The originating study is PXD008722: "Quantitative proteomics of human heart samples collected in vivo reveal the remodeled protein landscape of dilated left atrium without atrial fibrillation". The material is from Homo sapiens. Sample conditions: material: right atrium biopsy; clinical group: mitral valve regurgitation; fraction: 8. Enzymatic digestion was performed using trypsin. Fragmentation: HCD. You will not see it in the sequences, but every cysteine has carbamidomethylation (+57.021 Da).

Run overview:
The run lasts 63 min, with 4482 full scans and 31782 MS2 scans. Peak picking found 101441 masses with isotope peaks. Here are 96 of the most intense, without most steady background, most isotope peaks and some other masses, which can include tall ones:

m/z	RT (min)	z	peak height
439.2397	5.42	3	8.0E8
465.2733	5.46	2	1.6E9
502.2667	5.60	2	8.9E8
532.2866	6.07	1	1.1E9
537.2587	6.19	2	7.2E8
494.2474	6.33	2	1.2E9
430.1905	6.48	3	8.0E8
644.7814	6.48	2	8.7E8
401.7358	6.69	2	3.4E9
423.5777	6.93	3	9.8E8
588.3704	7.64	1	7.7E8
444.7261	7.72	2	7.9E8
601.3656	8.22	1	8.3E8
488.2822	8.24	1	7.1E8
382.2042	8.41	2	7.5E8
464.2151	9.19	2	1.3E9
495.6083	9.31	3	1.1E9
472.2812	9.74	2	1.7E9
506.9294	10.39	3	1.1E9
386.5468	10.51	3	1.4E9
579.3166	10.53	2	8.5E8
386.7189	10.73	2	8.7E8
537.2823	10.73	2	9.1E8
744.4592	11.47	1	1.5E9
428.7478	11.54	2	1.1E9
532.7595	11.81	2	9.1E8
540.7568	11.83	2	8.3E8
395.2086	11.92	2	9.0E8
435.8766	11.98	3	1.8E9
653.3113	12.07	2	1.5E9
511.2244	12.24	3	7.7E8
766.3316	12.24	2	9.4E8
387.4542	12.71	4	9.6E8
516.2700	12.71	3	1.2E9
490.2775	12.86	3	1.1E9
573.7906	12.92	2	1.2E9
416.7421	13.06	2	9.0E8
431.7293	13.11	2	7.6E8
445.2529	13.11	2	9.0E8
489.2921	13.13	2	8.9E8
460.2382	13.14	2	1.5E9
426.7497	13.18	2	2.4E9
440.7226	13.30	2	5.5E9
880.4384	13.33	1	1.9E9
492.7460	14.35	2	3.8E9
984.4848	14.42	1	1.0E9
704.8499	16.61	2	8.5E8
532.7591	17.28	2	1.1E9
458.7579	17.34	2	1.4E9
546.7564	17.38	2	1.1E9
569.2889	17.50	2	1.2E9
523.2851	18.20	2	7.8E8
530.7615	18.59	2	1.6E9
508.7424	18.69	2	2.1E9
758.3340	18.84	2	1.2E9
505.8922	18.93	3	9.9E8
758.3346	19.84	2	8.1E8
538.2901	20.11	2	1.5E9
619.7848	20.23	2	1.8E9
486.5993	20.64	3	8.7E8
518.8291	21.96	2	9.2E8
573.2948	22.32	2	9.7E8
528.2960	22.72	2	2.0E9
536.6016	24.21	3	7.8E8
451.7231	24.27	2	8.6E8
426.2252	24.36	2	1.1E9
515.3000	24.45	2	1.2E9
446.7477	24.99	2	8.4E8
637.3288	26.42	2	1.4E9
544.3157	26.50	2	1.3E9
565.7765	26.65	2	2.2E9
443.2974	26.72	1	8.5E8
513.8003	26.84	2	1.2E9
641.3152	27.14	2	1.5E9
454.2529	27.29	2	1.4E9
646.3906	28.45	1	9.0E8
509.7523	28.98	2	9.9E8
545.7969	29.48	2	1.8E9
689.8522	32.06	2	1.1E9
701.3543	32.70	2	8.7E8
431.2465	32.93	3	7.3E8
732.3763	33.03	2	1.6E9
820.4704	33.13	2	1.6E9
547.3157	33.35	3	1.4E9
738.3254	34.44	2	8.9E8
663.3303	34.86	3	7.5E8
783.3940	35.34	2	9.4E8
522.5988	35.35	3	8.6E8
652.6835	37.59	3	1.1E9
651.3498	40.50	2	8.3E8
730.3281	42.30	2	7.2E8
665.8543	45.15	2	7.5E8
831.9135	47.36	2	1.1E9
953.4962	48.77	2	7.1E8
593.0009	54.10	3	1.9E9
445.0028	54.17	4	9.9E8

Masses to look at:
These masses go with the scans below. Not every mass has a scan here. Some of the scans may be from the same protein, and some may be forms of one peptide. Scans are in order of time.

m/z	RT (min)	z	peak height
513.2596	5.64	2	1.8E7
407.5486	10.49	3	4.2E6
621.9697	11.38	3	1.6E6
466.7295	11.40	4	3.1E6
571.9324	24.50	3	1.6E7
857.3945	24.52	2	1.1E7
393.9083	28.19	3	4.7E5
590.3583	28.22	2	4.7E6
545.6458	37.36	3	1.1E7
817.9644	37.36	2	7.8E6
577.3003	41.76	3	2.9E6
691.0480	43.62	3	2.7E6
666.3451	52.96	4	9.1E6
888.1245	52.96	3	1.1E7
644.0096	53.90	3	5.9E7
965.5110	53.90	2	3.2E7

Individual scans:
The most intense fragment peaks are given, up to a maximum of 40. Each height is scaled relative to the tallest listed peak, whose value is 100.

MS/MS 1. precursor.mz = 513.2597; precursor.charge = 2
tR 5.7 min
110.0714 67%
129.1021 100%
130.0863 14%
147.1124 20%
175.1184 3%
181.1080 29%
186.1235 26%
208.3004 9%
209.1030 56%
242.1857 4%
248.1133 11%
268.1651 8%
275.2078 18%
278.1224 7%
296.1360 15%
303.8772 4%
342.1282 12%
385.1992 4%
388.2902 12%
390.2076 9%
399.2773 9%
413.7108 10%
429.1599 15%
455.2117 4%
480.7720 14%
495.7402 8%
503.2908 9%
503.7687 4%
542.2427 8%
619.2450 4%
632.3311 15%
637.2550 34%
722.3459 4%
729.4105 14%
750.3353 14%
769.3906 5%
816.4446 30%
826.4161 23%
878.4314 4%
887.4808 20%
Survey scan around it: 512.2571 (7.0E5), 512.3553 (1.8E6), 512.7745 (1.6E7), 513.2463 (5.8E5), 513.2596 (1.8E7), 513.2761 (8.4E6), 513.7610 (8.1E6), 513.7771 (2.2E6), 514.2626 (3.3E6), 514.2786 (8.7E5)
Rank 1: AQGHELGASR, probable, 95%
From: Choline dehydrogenase, mitochondrial (CHDH, Q8NE62)
Identified fragments: 110.0714 Imm-H, 175.1184 y1+, 385.1992 y7++, 390.2076 y4+, 413.7108 y8++, 503.2908 y5+, 632.3311 y6+, 769.3906 y7+, 826.4161 y8+

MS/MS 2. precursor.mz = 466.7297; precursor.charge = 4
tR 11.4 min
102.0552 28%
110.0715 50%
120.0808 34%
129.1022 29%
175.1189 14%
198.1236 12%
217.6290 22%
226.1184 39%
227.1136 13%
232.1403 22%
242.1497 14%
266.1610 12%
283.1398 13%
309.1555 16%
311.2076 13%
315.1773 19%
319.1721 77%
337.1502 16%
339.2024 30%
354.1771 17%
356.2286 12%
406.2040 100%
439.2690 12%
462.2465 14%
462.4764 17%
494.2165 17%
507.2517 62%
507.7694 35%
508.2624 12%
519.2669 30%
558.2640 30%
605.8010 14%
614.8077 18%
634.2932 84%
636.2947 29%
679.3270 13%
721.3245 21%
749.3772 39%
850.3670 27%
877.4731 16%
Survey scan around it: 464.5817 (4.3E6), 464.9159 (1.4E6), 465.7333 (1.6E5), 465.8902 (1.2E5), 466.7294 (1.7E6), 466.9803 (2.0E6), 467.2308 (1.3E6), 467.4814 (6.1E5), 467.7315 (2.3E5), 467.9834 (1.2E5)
Rank 1: SRAFGDSEHKLETSSGR, confident, 99%
From: Peptidyl-glycine alpha-amidating monooxygenase (PAM, P19021)
Identified fragments: 102.0552 Imm-E, 110.0715 Imm-H, 120.0808 Imm-F, 175.1189 y1+, 227.1136 b2-NH3+, 232.1403 y2+, 266.1610 int HK, 315.1773 b3+, 319.1721 y3+, 406.2040 y4+, 462.2465 b4+, 462.4764 precursor-NH3++++, 494.2165 b9++, 507.2517 y5+, 507.7694 y9++, 519.2669 b5+, 558.2640 b10++, 605.8010 b11-H2O++, 614.8077 b11++, 634.2932 b6+, 636.2947 y6+, 679.3270 b12++, 721.3245 b7+, 749.3772 y7+, 850.3670 b8+, 877.4731 y8+

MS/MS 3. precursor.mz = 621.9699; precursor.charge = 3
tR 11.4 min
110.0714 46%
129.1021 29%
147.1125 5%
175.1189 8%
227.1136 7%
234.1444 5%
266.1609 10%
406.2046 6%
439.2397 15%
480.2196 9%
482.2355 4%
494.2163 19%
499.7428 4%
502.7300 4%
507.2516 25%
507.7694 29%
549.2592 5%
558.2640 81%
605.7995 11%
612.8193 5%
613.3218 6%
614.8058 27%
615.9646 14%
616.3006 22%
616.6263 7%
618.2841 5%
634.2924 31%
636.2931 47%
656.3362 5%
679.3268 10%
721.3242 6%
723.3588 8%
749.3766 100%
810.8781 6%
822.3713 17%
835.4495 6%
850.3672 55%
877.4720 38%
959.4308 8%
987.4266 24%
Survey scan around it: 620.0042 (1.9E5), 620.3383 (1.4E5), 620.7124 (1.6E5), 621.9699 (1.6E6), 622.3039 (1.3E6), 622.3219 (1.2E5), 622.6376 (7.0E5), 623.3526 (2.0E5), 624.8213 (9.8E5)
The same neutral mass as scan 2, in a different charge state and at about the same time. The peaks in common include scan 2's b12++, y1+, y4+, y5+, y6+, y7+, y8+ and y9++.
Rank 1: SRAFGDSEHKLETSSGR, confident, 99%
From: Peptidyl-glycine alpha-amidating monooxygenase (PAM, P19021)
Identified fragments: 110.0714 Imm-H, 175.1189 y1+, 227.1136 b2-NH3+, 266.1609 int HK, 406.2046 y4+, 439.2397 y8++, 482.2355 int SEHK, 494.2163 b9++, 507.2516 y5+, 507.7694 y9++, 549.2592 b10-H2O++, 558.2640 b10++, 605.7995 b11-H2O++, 614.8058 b11++, 615.9646 precursor-H2O+++, 616.3006 precursor-H2O+++ isotope, 618.2841 y6-H2O+, 634.2924 b6+, 636.2931 y6+, 679.3268 b12++, 721.3242 b7+, 749.3766 y7+, 810.8781 y15++, 822.3713 a8+, 850.3672 b8+, 877.4720 y8+, 959.4308 a9+, 987.4266 b9+

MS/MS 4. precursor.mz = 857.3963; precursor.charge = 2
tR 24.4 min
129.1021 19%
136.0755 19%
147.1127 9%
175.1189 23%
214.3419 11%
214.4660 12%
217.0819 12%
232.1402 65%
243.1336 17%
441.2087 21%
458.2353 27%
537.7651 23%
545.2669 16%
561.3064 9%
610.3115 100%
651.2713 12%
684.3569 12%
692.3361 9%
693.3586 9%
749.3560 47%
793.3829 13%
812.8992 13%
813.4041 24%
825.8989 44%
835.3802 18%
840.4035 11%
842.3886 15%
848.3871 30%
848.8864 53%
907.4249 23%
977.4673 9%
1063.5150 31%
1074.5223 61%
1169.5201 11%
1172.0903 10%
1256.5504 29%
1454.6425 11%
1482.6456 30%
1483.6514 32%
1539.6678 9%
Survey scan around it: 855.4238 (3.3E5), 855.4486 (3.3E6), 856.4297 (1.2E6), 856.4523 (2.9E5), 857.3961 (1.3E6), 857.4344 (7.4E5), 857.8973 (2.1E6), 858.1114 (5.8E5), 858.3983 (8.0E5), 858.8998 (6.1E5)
Rank 1: SEYDRGVNTFSPEGR, confident, 99%
From: Proteasome subunit alpha type-5 (PSMA5, P28066)
Identified fragments: 136.0755 Imm-Y, 175.1189 y1+, 217.0819 b2+, 232.1402 y2+, 441.2087 y4-NH3+, 458.2353 y4+, 545.2669 y5+, 610.3115 y11++, 651.2713 b5+, 692.3361 y6+, 749.3560 y13++, 793.3829 y7+, 848.3871 precursor-H2O++, 848.8864 precursor-NH3++, 907.4249 y8+, 1063.5150 y10+, 1169.5201 b10+, 1256.5504 b11+, 1482.6456 b13+, 1483.6514 b13+ isotope, 1539.6678 b14+

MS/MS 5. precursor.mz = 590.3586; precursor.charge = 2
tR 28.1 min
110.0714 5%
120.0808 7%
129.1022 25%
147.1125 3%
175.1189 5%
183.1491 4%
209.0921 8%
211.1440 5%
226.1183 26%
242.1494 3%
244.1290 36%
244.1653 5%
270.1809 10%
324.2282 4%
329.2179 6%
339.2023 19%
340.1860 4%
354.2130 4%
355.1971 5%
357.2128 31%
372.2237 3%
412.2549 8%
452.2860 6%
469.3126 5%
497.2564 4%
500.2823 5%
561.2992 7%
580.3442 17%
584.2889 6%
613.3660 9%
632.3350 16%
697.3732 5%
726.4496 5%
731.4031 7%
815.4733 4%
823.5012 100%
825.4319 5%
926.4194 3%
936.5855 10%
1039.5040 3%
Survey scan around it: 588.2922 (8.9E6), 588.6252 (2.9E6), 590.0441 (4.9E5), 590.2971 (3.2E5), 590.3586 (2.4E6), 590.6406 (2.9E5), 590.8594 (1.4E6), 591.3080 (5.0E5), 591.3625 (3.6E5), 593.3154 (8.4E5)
Rank 1: DKIPLLQQPK, confident, 99%
From: Peptidyl-glycine alpha-amidating monooxygenase (PAM, P19021)
Identified fragments: 129.1022 y1-H2O+, 147.1125 y1+, 183.1491 int IP-CO, 211.1440 int IP, 226.1183 b2-H2O+, 242.1494 int LQ, 244.1290 b2+, 244.1653 y2+, 324.2282 int IPL, 329.2179 a3+, 339.2023 b3-H2O+, 340.1860 b3-NH3+, 354.2130 y3-H2O+, 355.1971 y3-NH3+, 357.2128 b3+, 372.2237 y3+, 412.2549 y7++, 452.2860 int PLLQ, 500.2823 y4+, 580.3442 int PLLQQ, 613.3660 y5+, 726.4496 y6+, 823.5012 y7+, 936.5855 y8+

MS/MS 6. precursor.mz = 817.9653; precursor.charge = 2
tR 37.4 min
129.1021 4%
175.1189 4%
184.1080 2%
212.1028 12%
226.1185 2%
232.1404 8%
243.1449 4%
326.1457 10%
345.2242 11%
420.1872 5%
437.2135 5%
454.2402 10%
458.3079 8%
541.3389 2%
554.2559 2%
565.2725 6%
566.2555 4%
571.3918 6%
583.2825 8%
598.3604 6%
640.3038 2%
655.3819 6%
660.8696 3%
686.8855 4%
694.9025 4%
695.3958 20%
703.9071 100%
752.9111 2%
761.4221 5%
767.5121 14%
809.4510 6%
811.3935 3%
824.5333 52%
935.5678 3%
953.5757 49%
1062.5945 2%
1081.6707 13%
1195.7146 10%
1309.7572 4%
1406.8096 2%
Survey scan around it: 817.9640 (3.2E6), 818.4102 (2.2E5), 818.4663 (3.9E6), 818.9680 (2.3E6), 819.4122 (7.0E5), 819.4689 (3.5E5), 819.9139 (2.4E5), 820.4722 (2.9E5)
Rank 1: LDPNNKEGPVLILGR, confident, 99%
From: Peptidyl-glycine alpha-amidating monooxygenase (PAM, P19021)
Identified fragments: 175.1189 y1+, 184.1080 int PN-CO, 212.1028 int PN, 232.1404 y2+, 243.1449 int NK, 326.1457 int PNN, 345.2242 y3+, 454.2402 int PNNK, 458.3079 y4+, 541.3389 y10++, 554.2559 b5+, 571.3918 y5+, 583.2825 int PNNKE, 598.3604 y11++, 640.3038 int PNNKEG, 655.3819 y12++, 694.9025 y13-H2O++, 695.3958 y13-NH3++, 703.9071 y13++, 752.9111 y14-NH3++, 761.4221 y14++, 767.5121 y7+, 809.4510 precursor-NH3++, 811.3935 b7+, 824.5333 y8+, 935.5678 y9-H2O+, 953.5757 y9+, 1081.6707 y10+, 1195.7146 y11+, 1309.7572 y12+, 1406.8096 y13+

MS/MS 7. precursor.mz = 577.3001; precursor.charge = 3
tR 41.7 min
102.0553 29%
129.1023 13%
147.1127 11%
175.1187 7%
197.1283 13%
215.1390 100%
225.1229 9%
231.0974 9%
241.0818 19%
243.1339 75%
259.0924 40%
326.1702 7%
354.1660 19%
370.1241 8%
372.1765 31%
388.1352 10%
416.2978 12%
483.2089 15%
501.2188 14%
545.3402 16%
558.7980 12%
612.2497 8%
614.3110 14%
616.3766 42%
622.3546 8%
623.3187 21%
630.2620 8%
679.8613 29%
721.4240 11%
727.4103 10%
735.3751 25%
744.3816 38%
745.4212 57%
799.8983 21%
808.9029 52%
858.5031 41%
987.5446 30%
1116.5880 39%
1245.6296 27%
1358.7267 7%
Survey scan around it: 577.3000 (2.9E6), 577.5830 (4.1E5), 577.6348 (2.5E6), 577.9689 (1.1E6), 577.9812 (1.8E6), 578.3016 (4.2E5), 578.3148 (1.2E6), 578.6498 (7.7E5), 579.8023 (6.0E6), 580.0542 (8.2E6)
Rank 1: EQ[Deamidated]LLEREEEIAELK, likely, 80%
From: Liprin-alpha-1 (PPFIA1, Q13136) (or a close relative), if the peptide is right
Identified fragments: 102.0553 a1+, 129.1023 y1-H2O+, 147.1127 y1+, 231.0974 a2+, 241.0818 b2-H2O+, 259.0924 b2+, 354.1660 b3-H2O+, 370.1241 int EEE-H2O, 372.1765 b3+, 388.1352 int EEE, 501.2188 int EEEI, 558.7980 y9++, 623.3187 y10++, 679.8613 y11++, 1116.5880 y9+, 1245.6296 y10+, 1358.7267 y11+

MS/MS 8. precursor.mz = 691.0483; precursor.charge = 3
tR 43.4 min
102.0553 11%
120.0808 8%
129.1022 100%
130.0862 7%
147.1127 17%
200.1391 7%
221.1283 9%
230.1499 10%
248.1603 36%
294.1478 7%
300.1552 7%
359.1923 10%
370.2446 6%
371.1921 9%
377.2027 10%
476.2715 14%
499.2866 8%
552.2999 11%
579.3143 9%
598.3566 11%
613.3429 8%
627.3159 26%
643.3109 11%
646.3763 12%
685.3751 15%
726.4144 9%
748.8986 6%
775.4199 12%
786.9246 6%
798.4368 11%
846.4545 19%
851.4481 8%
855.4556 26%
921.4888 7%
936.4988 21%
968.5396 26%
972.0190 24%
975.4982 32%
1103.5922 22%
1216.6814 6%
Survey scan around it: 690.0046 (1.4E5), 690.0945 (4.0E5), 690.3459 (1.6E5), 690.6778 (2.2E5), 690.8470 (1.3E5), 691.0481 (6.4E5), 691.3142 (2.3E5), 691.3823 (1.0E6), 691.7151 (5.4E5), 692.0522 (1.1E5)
Rank 1: KAGIEVQEIKEAEAVVETK, confident, 99%
From: Peptidyl-glycine alpha-amidating monooxygenase (PAM, P19021)
Identified fragments: 102.0553 Imm-E, 120.0808 b3-H2O++, 129.1022 y1-H2O+, 130.0862 y1-NH3+, 147.1127 y1+, 200.1391 b2+, 230.1499 y2-H2O+, 248.1603 y2+, 300.1552 int GIE, 359.1923 y3-H2O+, 370.2446 b4+, 371.1921 int QEI, 377.2027 y3+, 476.2715 y4+, 499.2866 b5+, 552.2999 y10++, 598.3566 b6+, 613.3429 b11++, 646.3763 y6+, 685.3751 precursor-NH3+++, 726.4144 b7+, 748.8986 b14++, 775.4199 y7+, 786.9246 y14++, 798.4368 b15++, 846.4545 y8+, 851.4481 y15++, 855.4556 b8+, 936.4988 y17++, 968.5396 b9+, 972.0190 y18++, 975.4982 y9+, 1103.5922 y10+, 1216.6814 y11+

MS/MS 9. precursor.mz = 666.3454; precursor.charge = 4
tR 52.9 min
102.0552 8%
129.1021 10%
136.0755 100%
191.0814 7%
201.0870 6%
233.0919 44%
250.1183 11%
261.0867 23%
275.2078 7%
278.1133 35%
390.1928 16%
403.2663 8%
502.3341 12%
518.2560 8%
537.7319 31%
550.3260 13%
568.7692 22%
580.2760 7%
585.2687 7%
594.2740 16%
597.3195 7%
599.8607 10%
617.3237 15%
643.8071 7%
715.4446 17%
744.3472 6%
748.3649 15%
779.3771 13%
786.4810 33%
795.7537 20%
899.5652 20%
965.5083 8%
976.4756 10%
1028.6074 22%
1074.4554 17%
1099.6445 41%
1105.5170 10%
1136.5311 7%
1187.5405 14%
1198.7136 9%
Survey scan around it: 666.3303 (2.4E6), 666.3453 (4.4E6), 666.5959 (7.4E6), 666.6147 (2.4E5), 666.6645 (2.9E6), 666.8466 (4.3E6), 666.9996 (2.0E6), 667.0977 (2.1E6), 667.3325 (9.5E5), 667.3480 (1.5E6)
Rank 1: YNPTEKAESESDLVAEIANVVQKK, probable, 90%
From: Peptidyl-glycine alpha-amidating monooxygenase (PAM, P19021)
Identified fragments: 102.0552 Imm-E, 129.1021 y1-H2O+, 136.0755 Imm-Y, 201.0870 int AE, 250.1183 a2+, 261.0867 b2-NH3+, 275.2078 y2+, 278.1133 b2+, 403.2663 y3+, 502.3341 y4+, 550.3260 y10++, 599.8607 y11++, 715.4446 y6+, 786.4810 y7+, 795.7537 y22+++, 899.5652 y8+, 965.5083 y18++, 1028.6074 y9+, 1099.6445 y10+, 1198.7136 y11+

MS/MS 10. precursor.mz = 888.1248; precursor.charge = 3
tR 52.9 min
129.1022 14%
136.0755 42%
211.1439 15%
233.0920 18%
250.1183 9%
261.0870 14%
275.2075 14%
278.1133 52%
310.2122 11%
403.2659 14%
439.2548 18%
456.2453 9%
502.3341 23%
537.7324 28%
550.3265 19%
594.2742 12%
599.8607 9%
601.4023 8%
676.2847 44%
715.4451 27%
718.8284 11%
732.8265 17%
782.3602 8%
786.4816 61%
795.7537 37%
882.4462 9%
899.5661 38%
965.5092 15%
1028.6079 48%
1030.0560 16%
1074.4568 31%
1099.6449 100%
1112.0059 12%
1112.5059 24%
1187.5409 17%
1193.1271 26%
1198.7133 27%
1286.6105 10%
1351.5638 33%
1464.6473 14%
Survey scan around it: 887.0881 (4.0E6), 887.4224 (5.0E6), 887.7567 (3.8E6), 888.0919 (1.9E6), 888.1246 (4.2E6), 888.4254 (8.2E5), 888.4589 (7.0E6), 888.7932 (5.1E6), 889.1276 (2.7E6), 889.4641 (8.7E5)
The same neutral mass as scan 9, at another charge and at about the same time. Shared peaks include scan 9's y8+, y9+, y10+, y10++, y11+, y11++, y18++ and y22+++.
Rank 1: YNPTEKAESESDLVAEIANVVQKK, confident, 99%
From: Peptidyl-glycine alpha-amidating monooxygenase (PAM, P19021)
Identified fragments: 129.1022 y1-H2O+, 136.0755 Imm-Y, 250.1183 a2+, 261.0870 b2-NH3+, 275.2075 y2+, 278.1133 b2+, 403.2659 y3+, 456.2453 int PTEK, 502.3341 y4+, 550.3265 y10++, 599.8607 y11++, 601.4023 y5+, 676.2847 b12++, 715.4451 y6+, 732.8265 b13++, 782.3602 b14++, 786.4816 y7+, 795.7537 y22+++, 882.4462 precursor-NH3+++, 899.5661 y8+, 965.5092 y18++, 1028.6079 y9+, 1099.6449 y10+, 1193.1271 y22++, 1198.7133 y11+, 1351.5638 b12+, 1464.6473 b13+

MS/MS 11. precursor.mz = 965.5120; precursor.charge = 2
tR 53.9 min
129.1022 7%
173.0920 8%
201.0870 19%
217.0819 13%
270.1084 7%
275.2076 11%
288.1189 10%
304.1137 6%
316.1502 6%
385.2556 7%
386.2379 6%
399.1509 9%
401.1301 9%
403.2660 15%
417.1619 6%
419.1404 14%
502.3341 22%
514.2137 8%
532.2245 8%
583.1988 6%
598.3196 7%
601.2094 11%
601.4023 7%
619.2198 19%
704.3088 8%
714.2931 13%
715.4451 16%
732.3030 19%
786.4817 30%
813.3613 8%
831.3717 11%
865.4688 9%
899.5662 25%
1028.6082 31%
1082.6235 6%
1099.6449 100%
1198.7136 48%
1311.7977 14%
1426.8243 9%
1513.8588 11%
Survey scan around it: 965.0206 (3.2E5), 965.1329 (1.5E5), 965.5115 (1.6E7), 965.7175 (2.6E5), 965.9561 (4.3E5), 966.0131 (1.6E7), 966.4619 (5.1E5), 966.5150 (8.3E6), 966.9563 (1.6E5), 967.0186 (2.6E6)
Compared with scan 9, this peptide measures about 732.34 Da lighter. The peaks in common include that scan's y3+, y4+, y6+, y7+, y8+, y9+, y10+ and y11+.
Rank 1: AESESDLVAEIANVVQKK, confident, 99%
From: Peptidyl-glycine alpha-amidating monooxygenase (PAM, P19021)
Identified fragments: 129.1022 y1-H2O+, 173.0920 a2+, 201.0870 b2+, 217.0819 int ES, 270.1084 b3-H2O+, 275.2076 y2+, 288.1189 b3+, 304.1137 int SES, 316.1502 int SDL, 385.2556 y3-H2O+, 386.2379 y3-NH3+, 399.1509 b4-H2O+, 403.2660 y3+, 417.1619 b4+, 419.1404 int SESD, 502.3341 y4+, 601.2094 b6-H2O+, 601.4023 y5+, 619.2198 b6+, 704.3088 a7+, 714.2931 b7-H2O+, 715.4451 y6+, 732.3030 b7+, 786.4817 y7+, 813.3613 b8-H2O+, 831.3717 b8+, 865.4688 y16++, 899.5662 y8+, 1028.6082 y9+, 1082.6235 y10-NH3+, 1099.6449 y10+, 1198.7136 y11+, 1311.7977 y12+, 1426.8243 y13+, 1513.8588 y14+

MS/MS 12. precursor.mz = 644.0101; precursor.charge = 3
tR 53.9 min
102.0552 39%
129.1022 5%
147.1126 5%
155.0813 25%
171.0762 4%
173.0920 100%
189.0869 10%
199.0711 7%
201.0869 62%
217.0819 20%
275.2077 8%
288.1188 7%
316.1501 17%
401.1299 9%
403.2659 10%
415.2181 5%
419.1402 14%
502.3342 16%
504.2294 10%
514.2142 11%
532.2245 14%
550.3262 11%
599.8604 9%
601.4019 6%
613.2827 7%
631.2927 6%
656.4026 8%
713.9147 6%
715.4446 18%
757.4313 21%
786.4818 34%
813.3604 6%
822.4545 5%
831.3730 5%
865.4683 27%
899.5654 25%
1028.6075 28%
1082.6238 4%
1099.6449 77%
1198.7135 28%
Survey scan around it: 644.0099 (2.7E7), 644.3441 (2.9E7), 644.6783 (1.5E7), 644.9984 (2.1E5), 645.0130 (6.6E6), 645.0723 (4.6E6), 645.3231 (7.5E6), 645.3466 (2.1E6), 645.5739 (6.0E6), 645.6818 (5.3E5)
Same neutral mass as scan 11, in a different charge state and at about the same time. Recurring here: that scan's y5+, y6+, y7+, y8+, y9+, y10+, y11+ and y16++.
Rank 1: AESESDLVAEIANVVQKK, confident, 99%
From: Peptidyl-glycine alpha-amidating monooxygenase (PAM, P19021)
Identified fragments: 102.0552 Imm-E, 129.1022 y1-H2O+, 147.1126 y1+, 173.0920 a2+, 189.0869 int ES-CO, 199.0711 int ES-H2O, 201.0869 b2+, 217.0819 int ES, 275.2077 y2+, 288.1188 b3+, 316.1501 int SDL, 403.2659 y3+, 415.2181 int SDLV, 419.1402 int SESD, 502.3342 y4+, 550.3262 y10++, 599.8604 y11++, 601.4019 y5+, 656.4026 y12++, 713.9147 y13++, 715.4446 y6+, 757.4313 y14++, 786.4818 y7+, 813.3604 b8-H2O+, 831.3730 b8+, 865.4683 y16++, 899.5654 y8+, 1028.6075 y9+, 1082.6238 y10-NH3+, 1099.6449 y10+, 1198.7135 y11+

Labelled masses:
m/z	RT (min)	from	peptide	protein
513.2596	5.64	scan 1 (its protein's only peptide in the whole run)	AQGHELGASR	CHDH (rests on one peptide)
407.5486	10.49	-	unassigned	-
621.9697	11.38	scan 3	SRAFGDSEHKLETSSGR	PAM
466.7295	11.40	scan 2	SRAFGDSEHKLETSSGR	PAM
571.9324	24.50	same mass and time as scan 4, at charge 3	SEYDRGVNTFSPEGR	PSMA5
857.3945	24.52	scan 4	SEYDRGVNTFSPEGR	PSMA5
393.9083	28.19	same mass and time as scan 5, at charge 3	DKIPLLQQPK	PAM
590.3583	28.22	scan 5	DKIPLLQQPK	PAM
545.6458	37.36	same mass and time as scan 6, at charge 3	LDPNNKEGPVLILGR	PAM
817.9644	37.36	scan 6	LDPNNKEGPVLILGR	PAM
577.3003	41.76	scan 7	EQ[Deamidated]LLEREEEIAELK (uncertain)	PPFIA1 (or a close relative), if the peptide is right
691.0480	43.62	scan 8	KAGIEVQEIKEAEAVVETK	PAM
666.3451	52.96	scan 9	YNPTEKAESESDLVAEIANVVQKK	PAM
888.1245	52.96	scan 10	YNPTEKAESESDLVAEIANVVQKK	PAM
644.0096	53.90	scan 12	AESESDLVAEIANVVQKK	PAM
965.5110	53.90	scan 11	AESESDLVAEIANVVQKK	PAM

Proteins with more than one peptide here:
- Scans 2, 3, 5, 6, 8, 9, 10, 11 and 12: 6 peptides of Peptidyl-glycine alpha-amidating monooxygenase (PAM, P19021). These scans cover residues 369-378, 410-433, 605-619, 819-837 and 892-908 of its 973 residues.